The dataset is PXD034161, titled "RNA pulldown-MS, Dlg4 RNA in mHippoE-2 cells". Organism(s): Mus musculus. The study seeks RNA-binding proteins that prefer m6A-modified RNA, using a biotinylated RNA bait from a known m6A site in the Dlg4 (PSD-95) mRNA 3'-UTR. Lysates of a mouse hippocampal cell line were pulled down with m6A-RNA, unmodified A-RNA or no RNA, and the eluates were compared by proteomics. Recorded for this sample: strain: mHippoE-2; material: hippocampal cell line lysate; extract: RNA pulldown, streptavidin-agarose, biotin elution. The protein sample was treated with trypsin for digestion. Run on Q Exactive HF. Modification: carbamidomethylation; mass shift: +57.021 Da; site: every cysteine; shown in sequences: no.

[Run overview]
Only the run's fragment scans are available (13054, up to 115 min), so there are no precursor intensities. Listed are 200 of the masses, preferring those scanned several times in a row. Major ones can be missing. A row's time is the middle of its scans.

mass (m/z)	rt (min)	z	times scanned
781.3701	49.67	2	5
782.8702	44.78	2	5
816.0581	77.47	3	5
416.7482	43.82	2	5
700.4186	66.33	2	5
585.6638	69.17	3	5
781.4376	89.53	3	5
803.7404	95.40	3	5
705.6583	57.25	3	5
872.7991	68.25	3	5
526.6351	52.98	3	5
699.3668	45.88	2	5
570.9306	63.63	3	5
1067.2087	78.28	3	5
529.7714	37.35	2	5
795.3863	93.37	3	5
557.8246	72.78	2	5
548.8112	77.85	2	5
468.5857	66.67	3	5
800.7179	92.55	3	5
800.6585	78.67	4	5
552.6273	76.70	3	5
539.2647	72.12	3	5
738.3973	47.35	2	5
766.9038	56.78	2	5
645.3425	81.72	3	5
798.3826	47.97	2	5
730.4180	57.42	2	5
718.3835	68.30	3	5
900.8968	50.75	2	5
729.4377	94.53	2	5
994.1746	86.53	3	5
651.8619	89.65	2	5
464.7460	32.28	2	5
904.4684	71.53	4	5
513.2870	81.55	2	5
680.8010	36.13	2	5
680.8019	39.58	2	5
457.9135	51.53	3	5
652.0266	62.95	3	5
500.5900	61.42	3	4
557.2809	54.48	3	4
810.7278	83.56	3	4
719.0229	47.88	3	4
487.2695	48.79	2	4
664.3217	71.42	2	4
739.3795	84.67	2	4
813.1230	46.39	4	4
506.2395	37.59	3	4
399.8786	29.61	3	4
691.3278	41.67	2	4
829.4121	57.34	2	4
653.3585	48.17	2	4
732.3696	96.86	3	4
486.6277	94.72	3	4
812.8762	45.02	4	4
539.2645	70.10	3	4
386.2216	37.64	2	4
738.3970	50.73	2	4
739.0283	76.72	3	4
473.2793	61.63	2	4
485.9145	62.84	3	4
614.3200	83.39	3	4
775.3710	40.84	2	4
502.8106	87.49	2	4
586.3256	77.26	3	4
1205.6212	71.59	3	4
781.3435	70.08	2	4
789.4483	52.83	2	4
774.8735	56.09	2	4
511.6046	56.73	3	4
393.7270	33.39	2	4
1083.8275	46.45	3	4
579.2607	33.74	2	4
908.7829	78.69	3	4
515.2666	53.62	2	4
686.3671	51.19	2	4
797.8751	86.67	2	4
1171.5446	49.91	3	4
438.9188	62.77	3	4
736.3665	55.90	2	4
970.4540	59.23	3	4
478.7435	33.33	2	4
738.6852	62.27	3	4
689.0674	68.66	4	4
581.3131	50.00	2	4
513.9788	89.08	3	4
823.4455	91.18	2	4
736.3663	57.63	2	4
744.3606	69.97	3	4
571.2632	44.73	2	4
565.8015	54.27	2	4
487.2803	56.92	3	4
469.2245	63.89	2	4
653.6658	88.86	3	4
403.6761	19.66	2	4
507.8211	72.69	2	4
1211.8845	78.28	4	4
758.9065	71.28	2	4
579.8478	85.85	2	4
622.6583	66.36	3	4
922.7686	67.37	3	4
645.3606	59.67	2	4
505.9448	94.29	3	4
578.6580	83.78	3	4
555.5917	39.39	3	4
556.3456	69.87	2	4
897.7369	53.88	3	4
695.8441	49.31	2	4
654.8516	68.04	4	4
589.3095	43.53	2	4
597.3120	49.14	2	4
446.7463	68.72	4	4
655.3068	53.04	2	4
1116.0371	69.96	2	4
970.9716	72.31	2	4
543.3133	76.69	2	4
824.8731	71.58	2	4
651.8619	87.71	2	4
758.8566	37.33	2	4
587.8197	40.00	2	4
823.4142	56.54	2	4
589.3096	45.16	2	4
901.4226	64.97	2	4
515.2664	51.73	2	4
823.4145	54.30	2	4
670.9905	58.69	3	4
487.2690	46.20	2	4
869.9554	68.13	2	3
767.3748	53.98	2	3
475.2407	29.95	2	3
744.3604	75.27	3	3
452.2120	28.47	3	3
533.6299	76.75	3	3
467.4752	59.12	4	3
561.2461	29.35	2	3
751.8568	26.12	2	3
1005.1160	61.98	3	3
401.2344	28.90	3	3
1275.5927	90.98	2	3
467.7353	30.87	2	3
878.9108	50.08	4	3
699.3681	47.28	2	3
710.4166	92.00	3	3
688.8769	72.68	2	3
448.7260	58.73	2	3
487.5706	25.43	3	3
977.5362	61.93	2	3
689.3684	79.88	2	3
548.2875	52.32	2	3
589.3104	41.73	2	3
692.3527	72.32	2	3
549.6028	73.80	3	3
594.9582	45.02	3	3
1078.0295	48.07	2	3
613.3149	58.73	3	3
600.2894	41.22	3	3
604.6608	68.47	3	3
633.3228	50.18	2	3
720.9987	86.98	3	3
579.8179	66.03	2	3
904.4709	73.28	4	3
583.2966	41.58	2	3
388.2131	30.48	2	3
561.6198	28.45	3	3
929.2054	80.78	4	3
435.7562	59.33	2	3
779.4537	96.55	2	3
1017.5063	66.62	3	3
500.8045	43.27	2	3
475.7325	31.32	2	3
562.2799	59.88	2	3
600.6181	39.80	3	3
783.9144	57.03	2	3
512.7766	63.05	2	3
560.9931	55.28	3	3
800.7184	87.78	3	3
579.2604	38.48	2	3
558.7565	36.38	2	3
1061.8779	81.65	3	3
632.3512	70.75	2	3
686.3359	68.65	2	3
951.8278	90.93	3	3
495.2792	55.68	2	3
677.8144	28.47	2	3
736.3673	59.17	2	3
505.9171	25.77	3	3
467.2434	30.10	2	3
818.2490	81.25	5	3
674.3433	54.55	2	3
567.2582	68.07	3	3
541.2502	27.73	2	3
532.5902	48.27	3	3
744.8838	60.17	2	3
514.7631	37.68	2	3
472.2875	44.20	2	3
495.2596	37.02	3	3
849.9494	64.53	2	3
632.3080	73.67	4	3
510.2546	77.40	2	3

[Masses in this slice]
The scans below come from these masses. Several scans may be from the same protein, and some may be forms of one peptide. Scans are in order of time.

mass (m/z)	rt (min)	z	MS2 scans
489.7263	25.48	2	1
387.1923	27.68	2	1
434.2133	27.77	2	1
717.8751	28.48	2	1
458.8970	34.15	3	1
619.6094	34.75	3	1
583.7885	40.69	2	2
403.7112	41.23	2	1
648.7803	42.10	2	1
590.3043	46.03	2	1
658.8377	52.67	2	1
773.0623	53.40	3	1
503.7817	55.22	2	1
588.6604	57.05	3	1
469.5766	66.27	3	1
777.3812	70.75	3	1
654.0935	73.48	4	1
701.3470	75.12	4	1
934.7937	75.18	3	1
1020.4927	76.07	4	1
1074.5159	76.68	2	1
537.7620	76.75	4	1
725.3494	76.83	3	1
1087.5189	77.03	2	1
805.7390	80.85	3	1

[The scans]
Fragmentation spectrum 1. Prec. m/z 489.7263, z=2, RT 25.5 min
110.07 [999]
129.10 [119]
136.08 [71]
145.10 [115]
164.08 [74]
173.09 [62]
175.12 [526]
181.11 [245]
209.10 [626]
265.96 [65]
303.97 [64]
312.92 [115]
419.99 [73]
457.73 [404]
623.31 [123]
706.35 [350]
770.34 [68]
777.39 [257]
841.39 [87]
Proposed peptides:
  HAM[Oxidation]AVYDR [very high]
Ion assignments: 110.07: Imm-H, 209.10: b2, 175.12: y1, 457.73: precursor-CH4SO^2, 706.35: y6-CH4SO, 777.39: y7-CH4SO, 181.11: a2, 623.31: y5, 841.39: y7, 136.08: Imm-Y

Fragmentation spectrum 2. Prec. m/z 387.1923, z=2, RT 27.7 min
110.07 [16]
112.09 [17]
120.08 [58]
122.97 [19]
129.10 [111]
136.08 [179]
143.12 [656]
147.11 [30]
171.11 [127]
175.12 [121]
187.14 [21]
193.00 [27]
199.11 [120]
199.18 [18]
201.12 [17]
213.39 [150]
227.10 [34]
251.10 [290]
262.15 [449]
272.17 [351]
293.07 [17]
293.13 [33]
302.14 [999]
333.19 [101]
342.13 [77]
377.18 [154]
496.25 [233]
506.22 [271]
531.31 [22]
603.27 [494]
Proposed peptides:
  GLPEDSR [very high]
Ion assignments: 302.14: y5^2, 143.12: a2, 603.27: y5, 262.15: y2, 506.22: y4, 377.18: y3, 171.11: b2, 175.12: y1, 199.11: int. PE-CO, 342.13: int. PED, 227.10: int. PE, 293.13: y5-H2O^2, 112.09: Imm-R-NH3

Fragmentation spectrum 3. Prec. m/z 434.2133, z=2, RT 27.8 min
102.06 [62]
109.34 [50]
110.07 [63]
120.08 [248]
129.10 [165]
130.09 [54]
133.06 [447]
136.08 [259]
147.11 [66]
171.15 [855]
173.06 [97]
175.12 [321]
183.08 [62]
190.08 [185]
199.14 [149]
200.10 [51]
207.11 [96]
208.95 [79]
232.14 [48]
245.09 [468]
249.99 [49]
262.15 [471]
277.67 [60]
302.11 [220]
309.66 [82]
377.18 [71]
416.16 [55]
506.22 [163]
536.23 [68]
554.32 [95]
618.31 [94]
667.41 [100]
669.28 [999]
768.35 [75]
Proposed peptides:
  VVYEDSR [very high]
Ion assignments: 669.28: y5, 171.15: a2, 262.15: y2, 175.12: y1, 136.08: Imm-Y, 506.22: y4, 199.14: b2, 768.35: y6, 377.18: y3, 102.06: Imm-E

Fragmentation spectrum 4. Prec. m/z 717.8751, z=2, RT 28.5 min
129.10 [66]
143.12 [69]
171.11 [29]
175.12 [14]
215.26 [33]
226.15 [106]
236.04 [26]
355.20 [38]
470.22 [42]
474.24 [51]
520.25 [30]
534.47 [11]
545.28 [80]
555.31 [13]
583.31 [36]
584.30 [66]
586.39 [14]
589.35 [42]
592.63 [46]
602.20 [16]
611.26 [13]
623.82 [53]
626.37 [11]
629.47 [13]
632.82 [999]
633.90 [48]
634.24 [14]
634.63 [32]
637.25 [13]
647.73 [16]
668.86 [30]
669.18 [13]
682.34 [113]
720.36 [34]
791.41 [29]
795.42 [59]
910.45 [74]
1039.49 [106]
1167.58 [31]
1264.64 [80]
Proposed peptides:
  AVPKEDIHAGGGGAR [very high]
Ion assignments: 632.82: y13^2, 682.34: y8, 1039.49: y11, 226.15: int. PK, 1264.64: y13, 545.28: y7, 910.45: y10, 143.12: a2, 584.30: y12^2, 795.42: y9, 623.82: y13-H2O^2, 474.24: y6, 470.22: int. PKED, 355.20: int. PKE, 583.31: int. PKEDI, 720.36: int. PKEDIH, 1167.58: y12, 520.25: y11^2, 171.11: b2, 175.12: y1

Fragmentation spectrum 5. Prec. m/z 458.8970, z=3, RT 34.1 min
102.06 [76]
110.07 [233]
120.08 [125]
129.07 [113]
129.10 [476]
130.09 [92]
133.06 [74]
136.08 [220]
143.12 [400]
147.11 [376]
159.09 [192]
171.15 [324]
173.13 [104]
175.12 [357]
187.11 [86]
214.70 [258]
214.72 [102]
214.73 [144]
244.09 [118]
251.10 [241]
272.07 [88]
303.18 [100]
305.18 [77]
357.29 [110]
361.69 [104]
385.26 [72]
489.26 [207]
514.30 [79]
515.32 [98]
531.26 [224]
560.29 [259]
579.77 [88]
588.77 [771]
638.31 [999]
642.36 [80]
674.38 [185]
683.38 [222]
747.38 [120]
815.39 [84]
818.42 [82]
Proposed peptides:
  VVDRDTEAWQR [very high]
Ion assignments: 638.31: y10^2, 588.77: y9^2, 175.12: y1, 171.15: a2, 560.29: y4, 531.26: y8^2, 489.26: y3, 159.09: Imm-W, 303.18: y2, 579.77: y9-H2O^2, 815.39: b7, 102.06: Imm-E

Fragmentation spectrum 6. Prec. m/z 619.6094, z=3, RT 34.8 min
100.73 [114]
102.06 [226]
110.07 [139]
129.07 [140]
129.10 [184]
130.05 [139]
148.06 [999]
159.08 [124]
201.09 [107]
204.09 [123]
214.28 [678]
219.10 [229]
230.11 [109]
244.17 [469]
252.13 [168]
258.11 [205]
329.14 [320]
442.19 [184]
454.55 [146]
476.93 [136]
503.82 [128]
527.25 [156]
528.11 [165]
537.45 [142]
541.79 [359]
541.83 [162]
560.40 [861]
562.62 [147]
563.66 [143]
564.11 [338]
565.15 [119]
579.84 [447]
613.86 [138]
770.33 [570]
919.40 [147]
Proposed peptides:
  AGEAPTENPAPATEQSSAE [high]
Ion assignments: 148.06: y1, 770.33: b8, 329.14: b4, 219.10: y2, 102.06: Imm-E, 258.11: b3, 442.19: int. PTEN, 527.25: b6, 919.40: y9, 129.07: b2, 130.05: y1-H2O, 230.11: a3, 201.09: y2-H2O

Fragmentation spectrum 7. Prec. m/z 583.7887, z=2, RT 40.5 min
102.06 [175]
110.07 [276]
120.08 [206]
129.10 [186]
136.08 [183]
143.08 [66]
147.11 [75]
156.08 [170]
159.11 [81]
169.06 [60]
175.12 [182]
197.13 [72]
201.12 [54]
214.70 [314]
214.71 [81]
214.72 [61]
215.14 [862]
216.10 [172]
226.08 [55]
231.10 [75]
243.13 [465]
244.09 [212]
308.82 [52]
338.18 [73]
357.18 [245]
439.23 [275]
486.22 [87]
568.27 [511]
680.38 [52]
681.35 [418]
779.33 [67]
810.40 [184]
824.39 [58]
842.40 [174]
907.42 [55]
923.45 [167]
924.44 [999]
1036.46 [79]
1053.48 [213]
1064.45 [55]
Proposed peptides:
  IENIEYTER [high]
  IENEIYTER [very low]
These differ by one swap of neighbours.
Ion assignments (first sequence): 924.44: y7, 215.14: a2, 568.27: y4, 243.13: b2, 357.18: b3, 1053.48: y8, 244.09: int. EN, 810.40: y6, 136.08: Imm-Y, 175.12: y1, 102.06: Imm-E, 216.10: int. EN-CO, 486.22: int. ENIE, 1036.46: y8-NH3, 231.10: int. TE, 907.42: y7-NH3, 226.08: int. EN-H2O

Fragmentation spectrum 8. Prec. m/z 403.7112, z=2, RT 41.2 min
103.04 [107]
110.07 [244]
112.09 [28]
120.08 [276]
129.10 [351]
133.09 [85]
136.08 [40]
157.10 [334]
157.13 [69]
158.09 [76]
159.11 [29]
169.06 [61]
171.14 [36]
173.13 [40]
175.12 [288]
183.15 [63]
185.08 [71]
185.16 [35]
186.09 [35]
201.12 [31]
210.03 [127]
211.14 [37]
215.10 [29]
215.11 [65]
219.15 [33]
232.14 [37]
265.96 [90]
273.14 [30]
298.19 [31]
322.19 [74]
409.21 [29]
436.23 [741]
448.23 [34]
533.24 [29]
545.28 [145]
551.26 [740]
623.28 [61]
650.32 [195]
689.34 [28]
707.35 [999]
Proposed peptides:
  VGVN[Deamidated]GFGR [very high]
Ion assignments: 707.35: y7, 436.23: y4, 551.26: y5, 129.10: a2, 157.10: b2, 175.12: y1, 120.08: Imm-F, 650.32: y6, 158.09: y1-NH3, 215.11: y2-NH3, 232.14: y2, 215.10: int. VN[Deamidated], 112.09: Imm-R-NH3

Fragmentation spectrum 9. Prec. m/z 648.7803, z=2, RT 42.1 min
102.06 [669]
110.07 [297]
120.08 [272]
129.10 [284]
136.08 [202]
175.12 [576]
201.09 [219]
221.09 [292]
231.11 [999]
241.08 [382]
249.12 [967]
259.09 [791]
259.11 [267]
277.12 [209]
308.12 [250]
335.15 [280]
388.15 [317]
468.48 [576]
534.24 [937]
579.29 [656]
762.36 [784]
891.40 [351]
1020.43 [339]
Proposed peptides:
  EFEELDAQCR [very high]
Ion assignments: 249.12: a2, 534.24: y4, 259.09: int. EE, 762.36: y6, 102.06: a1, 175.12: y1, 241.08: int. EE-H2O, 891.40: y7, 1020.43: y8, 388.15: b3-H2O, 335.15: y2, 120.08: Imm-F, 259.11: b2-H2O, 277.12: b2

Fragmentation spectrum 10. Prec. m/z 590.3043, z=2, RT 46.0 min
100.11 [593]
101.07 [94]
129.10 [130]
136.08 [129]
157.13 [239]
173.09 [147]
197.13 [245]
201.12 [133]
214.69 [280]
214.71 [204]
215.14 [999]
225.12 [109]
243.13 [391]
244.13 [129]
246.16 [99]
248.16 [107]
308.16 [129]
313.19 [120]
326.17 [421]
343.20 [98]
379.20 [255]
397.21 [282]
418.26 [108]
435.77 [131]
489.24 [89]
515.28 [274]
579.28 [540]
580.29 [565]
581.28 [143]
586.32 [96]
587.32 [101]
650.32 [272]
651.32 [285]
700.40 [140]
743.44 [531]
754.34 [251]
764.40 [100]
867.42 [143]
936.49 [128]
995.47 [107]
Proposed peptides:
  AIQLEYSEAR [high]
Ion assignments: 754.34: y6, 157.13: a2, 867.42: y7, 136.08: Imm-Y, 313.19: b3, 995.47: y8, 246.16: y2, 101.07: Imm-Q, 489.24: y8-H2O^2

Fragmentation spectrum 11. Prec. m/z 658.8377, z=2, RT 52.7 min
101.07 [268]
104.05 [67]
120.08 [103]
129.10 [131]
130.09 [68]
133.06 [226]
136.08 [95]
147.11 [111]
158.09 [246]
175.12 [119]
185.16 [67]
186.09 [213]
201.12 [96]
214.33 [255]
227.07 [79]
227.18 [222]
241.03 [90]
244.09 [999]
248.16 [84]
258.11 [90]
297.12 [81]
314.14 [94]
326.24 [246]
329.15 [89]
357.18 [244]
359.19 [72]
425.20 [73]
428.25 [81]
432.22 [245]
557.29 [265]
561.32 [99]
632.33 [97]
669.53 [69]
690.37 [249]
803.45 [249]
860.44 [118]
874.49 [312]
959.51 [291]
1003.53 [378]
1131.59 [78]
Proposed peptides:
  NAQEALEAIETK [very high]
Ion assignments: 1003.53: y9, 874.49: y8, 101.07: Imm-Q, 557.29: y10-H2O^2, 803.45: y7, 690.37: y6, 158.09: a2, 186.09: b2, 129.10: y1-H2O, 147.11: y1, 561.32: y5, 314.14: b3, 329.15: int. AQE, 248.16: y2, 297.12: b3-NH3, 1131.59: y10, 359.19: y3-H2O, 130.09: y1-NH3

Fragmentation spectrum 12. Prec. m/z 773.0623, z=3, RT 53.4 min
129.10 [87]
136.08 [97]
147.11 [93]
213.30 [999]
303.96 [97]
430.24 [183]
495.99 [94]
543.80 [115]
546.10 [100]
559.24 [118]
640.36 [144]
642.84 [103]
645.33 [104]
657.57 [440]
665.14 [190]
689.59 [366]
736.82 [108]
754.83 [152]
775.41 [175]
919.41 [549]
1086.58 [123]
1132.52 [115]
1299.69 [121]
Proposed peptides:
  YLRPSASPITVNVNCTNPGTR [high]
Ion assignments: 919.41: y8, 430.24: y4, 775.41: b7, 1086.58: b10, 1132.52: y10, 543.80: b10^2, 645.33: y6, 136.08: Imm-Y

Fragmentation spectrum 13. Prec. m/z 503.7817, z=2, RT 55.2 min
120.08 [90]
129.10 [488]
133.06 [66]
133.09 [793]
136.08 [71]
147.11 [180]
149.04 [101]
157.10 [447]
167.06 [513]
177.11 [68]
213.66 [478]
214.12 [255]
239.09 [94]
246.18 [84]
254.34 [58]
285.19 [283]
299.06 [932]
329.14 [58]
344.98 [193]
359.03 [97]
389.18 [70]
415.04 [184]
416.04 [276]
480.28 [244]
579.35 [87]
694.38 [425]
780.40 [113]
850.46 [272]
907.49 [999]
Proposed peptides:
  VGGVDVSFVK [very high]
Ion assignments: 907.49: y9, 129.10: a2, 157.10: b2, 694.38: y6, 850.46: y8, 214.12: b3, 480.28: y4, 147.11: y1, 120.08: Imm-F, 579.35: y5, 246.18: y2, 329.14: int. GGVD

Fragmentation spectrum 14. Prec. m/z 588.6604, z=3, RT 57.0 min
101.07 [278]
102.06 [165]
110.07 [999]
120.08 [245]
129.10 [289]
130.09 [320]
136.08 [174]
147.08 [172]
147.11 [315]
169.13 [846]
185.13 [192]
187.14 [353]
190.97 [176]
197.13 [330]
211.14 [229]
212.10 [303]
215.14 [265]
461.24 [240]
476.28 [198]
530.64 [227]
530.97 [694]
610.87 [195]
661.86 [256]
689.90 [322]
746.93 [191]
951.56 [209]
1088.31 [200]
Proposed peptides:
  SSPNSAIGVHSSLAPLVK [high]
Ion assignments: 110.07: Imm-H, 689.90: y14^2, 130.09: y1-NH3, 147.11: y1, 129.10: y1-H2O, 530.64: y16^3, 951.56: y9, 476.28: y9^2, 610.87: y12^2, 746.93: y15^2, 147.08: a2

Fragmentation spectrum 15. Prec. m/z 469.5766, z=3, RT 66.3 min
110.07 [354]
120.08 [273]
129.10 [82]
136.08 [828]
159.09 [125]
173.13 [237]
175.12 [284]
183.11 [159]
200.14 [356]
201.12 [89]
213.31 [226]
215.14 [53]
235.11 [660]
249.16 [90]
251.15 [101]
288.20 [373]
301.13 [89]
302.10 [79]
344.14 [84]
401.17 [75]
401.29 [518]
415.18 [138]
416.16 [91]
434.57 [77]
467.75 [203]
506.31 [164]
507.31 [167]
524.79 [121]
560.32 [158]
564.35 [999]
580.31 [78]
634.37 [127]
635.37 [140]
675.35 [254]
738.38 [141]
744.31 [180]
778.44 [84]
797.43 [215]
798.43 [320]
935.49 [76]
Proposed peptides:
  LGDEVDDVYLIR [very high]
Ion assignments: 564.35: y4, 136.08: Imm-Y, 401.29: y3, 288.20: y2, 175.12: y1, 744.31: b7, 415.18: b4, 344.14: int. DEV, 778.44: y6, 302.10: int. GDE, 401.17: int. GDEV

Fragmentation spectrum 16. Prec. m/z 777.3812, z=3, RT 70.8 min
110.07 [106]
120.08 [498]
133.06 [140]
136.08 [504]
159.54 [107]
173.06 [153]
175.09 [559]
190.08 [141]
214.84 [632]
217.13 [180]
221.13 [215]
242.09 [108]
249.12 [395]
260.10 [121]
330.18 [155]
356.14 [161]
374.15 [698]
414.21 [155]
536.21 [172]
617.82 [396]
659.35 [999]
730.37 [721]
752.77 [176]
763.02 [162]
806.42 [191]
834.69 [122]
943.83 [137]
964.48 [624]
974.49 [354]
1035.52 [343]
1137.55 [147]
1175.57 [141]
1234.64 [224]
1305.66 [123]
Proposed peptides:
  RTGAACLPFYSAAGTFPSGVSGR [high]
Ion assignments: 659.35: y7, 730.37: b7, 964.48: y10, 136.08: Imm-Y, 120.08: Imm-F, 249.12: int. TF, 974.49: b9, 1035.52: y11, 221.13: int. TF-CO, 806.42: y8, 330.18: y7^2, 414.21: b8^2, 1137.55: b10, 1175.57: y13-H2O

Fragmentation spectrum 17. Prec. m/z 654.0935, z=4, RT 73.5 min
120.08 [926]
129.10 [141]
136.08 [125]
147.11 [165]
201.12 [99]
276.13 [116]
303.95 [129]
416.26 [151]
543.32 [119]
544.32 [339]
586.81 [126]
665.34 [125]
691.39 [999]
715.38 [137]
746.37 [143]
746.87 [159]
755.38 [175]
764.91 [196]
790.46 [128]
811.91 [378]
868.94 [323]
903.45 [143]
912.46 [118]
Proposed peptides:
  GRPEQLGSPLHSSYLNSVFQLQR [high]
Ion assignments: 691.39: y5, 120.08: Imm-F, 811.91: b15^2, 544.32: y4, 868.94: b16^2, 755.38: b14^2, 746.87: b14-H2O^2+i, 416.26: y3, 903.45: b17-H2O^2, 746.37: b14-H2O^2, 790.46: y6, 586.81: b11^2, 136.08: Imm-Y, 912.46: b17^2, 276.13: b5-NH3^2

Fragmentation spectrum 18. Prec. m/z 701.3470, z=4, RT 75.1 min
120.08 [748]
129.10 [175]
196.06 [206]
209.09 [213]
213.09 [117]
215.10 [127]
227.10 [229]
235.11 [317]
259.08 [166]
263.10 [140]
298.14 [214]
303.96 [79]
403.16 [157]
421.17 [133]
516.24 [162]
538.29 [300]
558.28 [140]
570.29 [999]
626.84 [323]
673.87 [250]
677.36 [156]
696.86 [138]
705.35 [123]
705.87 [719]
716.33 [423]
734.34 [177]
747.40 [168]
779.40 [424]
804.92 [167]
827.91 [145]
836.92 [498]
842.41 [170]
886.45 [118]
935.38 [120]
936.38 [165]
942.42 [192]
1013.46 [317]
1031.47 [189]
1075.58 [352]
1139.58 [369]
Proposed peptides:
  EM[Oxidation]SEKLPEAVDFGTLPSLHFVHM[Oxidation]R [high]
Ion assignments: 570.29: y9^2, 120.08: Imm-F, 705.87: y12^2, 836.92: y14^2, 779.40: y13^2, 716.33: b6-H2O, 1139.58: y9, 1075.58: y9-CH4SO, 626.84: y10^2, 1013.46: b9-H2O, 235.11: int. DF-CO, 538.29: y9-CH4SO^2, 673.87: y12-CH4SO^2, 227.10: int. PE, 298.14: int. PEA, 209.09: int. PE-H2O, 942.42: b8-H2O, 1031.47: b9, 734.34: b6, 842.41: y6, 747.40: y13-CH4SO^2, 804.92: y14-CH4SO^2, 259.08: b2-H2O, 516.24: b9^2, 677.36: y11^2, 827.91: y14-H2O^2, 558.28: y4, 263.10: int. DF, 696.86: y12-H2O^2, 421.17: int. DFGT, 215.10: int. VD, 705.35: y5, 886.45: y15^2, 213.09: b2-CH4SO

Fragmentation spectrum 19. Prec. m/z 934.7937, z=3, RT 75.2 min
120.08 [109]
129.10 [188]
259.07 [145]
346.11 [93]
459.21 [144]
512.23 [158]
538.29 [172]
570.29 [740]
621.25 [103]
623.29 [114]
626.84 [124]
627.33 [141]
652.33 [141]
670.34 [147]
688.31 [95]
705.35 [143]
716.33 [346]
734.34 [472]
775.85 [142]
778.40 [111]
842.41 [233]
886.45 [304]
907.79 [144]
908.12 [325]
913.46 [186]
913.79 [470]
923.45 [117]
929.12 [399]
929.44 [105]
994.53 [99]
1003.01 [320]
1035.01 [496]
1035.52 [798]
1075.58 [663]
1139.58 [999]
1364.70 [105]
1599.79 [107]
The same neutral mass as scan 18, at another charge and at about the same time. Shared peaks include scan 18's b6, y5, y6, y9, y9^2, y10^2 and y15^2.
Proposed peptides:
  EM[Oxidation]SEKLPEAVDFGTLPSLHFVHM[Oxidation]R [high]
Ion assignments: 1139.58: y9, 1035.52: y18^2+i, 570.29: y9^2, 1075.58: y9-CH4SO, 1035.01: y18^2, 734.34: b6, 929.12: precursor-NH3^3, 716.33: b6-H2O, 1003.01: y18-CH4SO^2, 886.45: y15^2, 842.41: y6, 913.46: y16-NH3^2, 538.29: y9-CH4SO^2, 512.23: int. PEAVD, 670.34: b6-CH4SO, 259.07: b2-H2O, 459.21: y3, 705.35: y5, 775.85: b14^2, 627.33: y10^2+i, 626.84: y10^2, 623.29: b11^2, 778.40: y6-CH4SO, 120.08: Imm-F, 1599.79: b15-CH4SO, 621.25: b5, 688.31: y5-NH3, 346.11: b3-H2O

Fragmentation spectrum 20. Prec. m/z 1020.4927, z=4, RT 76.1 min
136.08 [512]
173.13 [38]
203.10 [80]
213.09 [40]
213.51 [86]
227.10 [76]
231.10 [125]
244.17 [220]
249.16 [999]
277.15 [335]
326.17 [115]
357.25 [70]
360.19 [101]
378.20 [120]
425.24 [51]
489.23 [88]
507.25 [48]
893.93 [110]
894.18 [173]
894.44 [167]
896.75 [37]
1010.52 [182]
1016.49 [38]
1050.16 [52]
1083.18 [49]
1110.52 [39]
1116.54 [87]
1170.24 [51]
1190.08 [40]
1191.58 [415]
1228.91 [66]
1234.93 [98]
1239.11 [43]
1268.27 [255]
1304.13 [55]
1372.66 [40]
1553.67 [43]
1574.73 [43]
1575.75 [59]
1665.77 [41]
Proposed peptides:
  YITEPEVVFEEHEVNEDIRPM[Oxidation]TAFESDKEIELPK [high]
Ion assignments: 249.16: a2, 136.08: Imm-Y, 1191.58: y30^3, 277.15: b2, 1268.27: y32^3, 244.17: y2, 1010.52: y17^2, 231.10: int. TE, 378.20: b3, 326.17: int. PEV, 360.19: b3-H2O, 489.23: b4-H2O, 203.10: int. TE-CO, 227.10: int. EP, 357.25: y3, 1050.16: y26^3, 425.24: int. PEVV, 1083.18: y27^3, 507.25: b4, 1239.11: y21^2, 1574.73: y26^2, 213.09: int. TE-H2O

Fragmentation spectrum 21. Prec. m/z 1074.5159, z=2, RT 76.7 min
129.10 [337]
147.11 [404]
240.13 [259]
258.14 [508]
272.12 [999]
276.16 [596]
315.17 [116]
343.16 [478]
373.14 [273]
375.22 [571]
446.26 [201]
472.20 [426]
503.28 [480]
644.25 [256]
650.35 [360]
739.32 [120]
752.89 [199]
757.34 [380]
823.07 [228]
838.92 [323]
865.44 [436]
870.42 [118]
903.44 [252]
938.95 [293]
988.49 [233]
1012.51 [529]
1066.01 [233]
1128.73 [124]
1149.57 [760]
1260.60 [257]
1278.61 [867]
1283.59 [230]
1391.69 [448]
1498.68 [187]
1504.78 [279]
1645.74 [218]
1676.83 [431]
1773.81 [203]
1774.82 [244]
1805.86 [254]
Proposed peptides:
  GDVAEGDLIEHFSQFGAVEK [very high]
Ion assignments: 272.12: b3, 1278.61: y11, 1149.57: y10, 276.16: y2, 375.22: y3, 1012.51: y9, 258.14: y2-H2O, 503.28: y5, 343.16: b4, 1391.69: y12, 865.44: y8, 1676.83: y15, 472.20: b5, 147.11: y1, 757.34: b8, 650.35: y6, 129.10: y1-H2O, 838.92: y15^2, 938.95: y17^2, 1504.78: y13, 373.14: int. AEGD, 1260.60: y11-H2O, 644.25: b7, 1805.86: y16, 903.44: y16^2, 1774.82: b17+i, 1066.01: precursor-NH3^2, 988.49: y18^2, 1283.59: b12, 1645.74: b15, 1773.81: b17, 446.26: y4, 752.89: y13^2, 1498.68: b14, 739.32: b8-H2O, 870.42: b9, 315.17: a4

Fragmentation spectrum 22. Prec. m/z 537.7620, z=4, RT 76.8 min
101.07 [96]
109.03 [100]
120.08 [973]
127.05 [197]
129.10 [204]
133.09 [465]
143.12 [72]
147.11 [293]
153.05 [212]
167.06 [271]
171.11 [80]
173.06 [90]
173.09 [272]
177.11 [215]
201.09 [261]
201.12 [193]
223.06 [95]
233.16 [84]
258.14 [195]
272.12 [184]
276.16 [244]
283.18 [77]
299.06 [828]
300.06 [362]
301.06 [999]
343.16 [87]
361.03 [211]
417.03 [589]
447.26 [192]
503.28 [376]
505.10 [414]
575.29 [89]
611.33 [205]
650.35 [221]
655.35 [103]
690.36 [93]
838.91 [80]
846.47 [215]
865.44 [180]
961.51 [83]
The same neutral mass as scan 21, at another charge and at about the same time. The peaks in common include that scan's b3, b4, y1, y2, y5, y6, y8 and y15^2.
Proposed peptides:
  GDVAEGDLIEHFSQFGAVEK [very high]
Ion assignments: 120.08: Imm-F, 503.28: y5, 147.11: y1, 276.16: y2, 650.35: y6, 129.10: y1-H2O, 258.14: y2-H2O, 272.12: b3, 865.44: y8, 101.07: Imm-Q, 173.06: b2, 575.29: y10^2, 343.16: b4, 838.91: y15^2

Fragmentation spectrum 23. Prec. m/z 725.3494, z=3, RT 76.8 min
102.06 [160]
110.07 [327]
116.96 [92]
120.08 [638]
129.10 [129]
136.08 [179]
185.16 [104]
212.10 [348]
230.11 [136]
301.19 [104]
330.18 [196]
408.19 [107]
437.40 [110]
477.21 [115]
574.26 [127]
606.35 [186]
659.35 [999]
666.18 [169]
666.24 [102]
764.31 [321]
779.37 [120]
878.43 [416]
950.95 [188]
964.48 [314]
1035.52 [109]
Compared with scan 16, the neutral mass is about 156.10 Da lighter. The peaks in common include that scan's y7, y7^2, y10 and y11. Shifted by that mass: scan 16's b7 to 574.26 (b6 here).
Proposed peptides:
  TGAACLPFYSAAGTFPSGVSGR [low]
Ion assignments: 659.35: y7, 120.08: Imm-F, 212.10: b3-H2O, 964.48: y10, 330.18: y7^2, 136.08: Imm-Y, 230.11: b3, 574.26: b6, 1035.52: y11, 408.19: int. PFY

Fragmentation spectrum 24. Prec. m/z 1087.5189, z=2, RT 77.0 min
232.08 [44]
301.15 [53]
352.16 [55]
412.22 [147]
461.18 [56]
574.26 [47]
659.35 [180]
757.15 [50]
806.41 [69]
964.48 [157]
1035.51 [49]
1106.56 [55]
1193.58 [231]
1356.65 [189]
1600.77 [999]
Compared with scan 16, this peptide measures about 156.10 Da lighter. Recurring here: scan 16's y7, y8, y10 and y11. Shifted by that mass: scan 16's b7 to 574.26 (b6 here).
Proposed peptides:
  TGAACLPFYSAAGTFPSGVSGR [high]
Ion assignments: 1600.77: y16, 1193.58: y13, 1356.65: y14, 659.35: y7, 964.48: y10, 806.41: y8, 461.18: b5, 1106.56: y12, 301.15: b4, 1035.51: y11, 574.26: b6, 232.08: int. AC

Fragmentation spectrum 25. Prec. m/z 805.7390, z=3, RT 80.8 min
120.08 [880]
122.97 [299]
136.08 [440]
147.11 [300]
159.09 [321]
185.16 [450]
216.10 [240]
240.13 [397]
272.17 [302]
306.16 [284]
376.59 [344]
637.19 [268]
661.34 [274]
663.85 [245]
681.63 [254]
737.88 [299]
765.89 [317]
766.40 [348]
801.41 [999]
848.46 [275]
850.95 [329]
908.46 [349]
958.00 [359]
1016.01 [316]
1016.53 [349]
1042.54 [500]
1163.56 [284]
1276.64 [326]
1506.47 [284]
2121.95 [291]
Proposed peptides:
  GSLQDVDVAGFGNLGHSASFLAPR [high]
Ion assignments: 801.41: y16^2, 120.08: Imm-F, 1042.54: y10, 240.13: b3-H2O, 958.00: y19^2, 908.46: y18^2, 766.40: y15^2+i, 850.95: y17^2, 765.89: y15^2, 272.17: y2, 848.46: y8, 663.85: y13^2

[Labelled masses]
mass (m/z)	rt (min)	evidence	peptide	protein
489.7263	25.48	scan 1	HAM[Oxidation]AVYDR	Xab2
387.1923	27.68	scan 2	GLPEDSR	Phf6 (or a close relative)
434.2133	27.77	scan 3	VVYEDSR	Endov
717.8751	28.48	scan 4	AVPKEDIHAGGGGAR	Hnrnpa0
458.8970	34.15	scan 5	VVDRDTEAWQR	Endov
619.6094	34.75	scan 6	AGEAPTENPAPATEQSSAE	Ybx3
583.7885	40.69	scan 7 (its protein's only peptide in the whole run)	IENIEYTER	U-theraphotoxin-Pv15a (A0A9Y0CT81) (rests on one peptide)
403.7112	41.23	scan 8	VGVN[Deamidated]GFGR	Gapdh
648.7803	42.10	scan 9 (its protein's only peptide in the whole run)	EFEELDAQCR	Ptpn2 (rests on one peptide)
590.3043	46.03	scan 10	AIQLEYSEAR	Psmd3
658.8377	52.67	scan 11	NAQEALEAIETK	Xpot
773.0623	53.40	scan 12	YLRPSASPITVNVNCTNPGTR	Tcaf1
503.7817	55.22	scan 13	VGGVDVSFVK	Endov
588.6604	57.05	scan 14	SSPNSAIGVHSSLAPLVK	Tcaf1
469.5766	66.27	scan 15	LGDEVDDVYLIR	Grsf1
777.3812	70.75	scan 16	RTGAACLPFYSAAGTFPSGVSGR	Grsf1
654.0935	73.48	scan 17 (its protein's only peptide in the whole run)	GRPEQLGSPLHSSYLNSVFQLQR	Zcchc24 (rests on one peptide)
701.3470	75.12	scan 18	EM[Oxidation]SEKLPEAVDFGTLPSLHFVHM[Oxidation]R	Grsf1
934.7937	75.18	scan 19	EM[Oxidation]SEKLPEAVDFGTLPSLHFVHM[Oxidation]R	Grsf1
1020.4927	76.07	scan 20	YITEPEVVFEEHEVNEDIRPM[Oxidation]TAFESDKEIELPK	Grsf1
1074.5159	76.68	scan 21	GDVAEGDLIEHFSQFGAVEK	Hnrnpa0
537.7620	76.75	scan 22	GDVAEGDLIEHFSQFGAVEK	Hnrnpa0
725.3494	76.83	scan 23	TGAACLPFYSAAGTFPSGVSGR (uncertain)	Grsf1, if the peptide is right
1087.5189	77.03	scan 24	TGAACLPFYSAAGTFPSGVSGR	Grsf1
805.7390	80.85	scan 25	GSLQDVDVAGFGNLGHSASFLAPR	Phldb2

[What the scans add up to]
- Scans 3, 5 and 13: 3 peptides of Endonuclease V (Endov, Q8C9A2). These scans cover residues 28-38, 48-57 and 77-83 of its 338 residues.
- Scans 4, 21 and 22: 2 peptides of Heterogeneous nuclear ribonucleoprotein A0 (Hnrnpa0, Q9CX86). These scans cover residues 107-126 and 173-187 of its 305 residues.
- Scans 12 and 14: 2 peptides of TRPM8 channel-associated factor 1 (Tcaf1, Q8BNE1). These scans cover residues 86-103 and 521-541 of its 924 residues.
- Scans 15, 16, 18, 19, 20 and 24: 5 peptides of G-rich sequence factor 1 (Grsf1, Q8C5Q4). These scans cover residues 24-46, 141-152 and 348-405 of its 479 residues. Scan 23 may belong here too.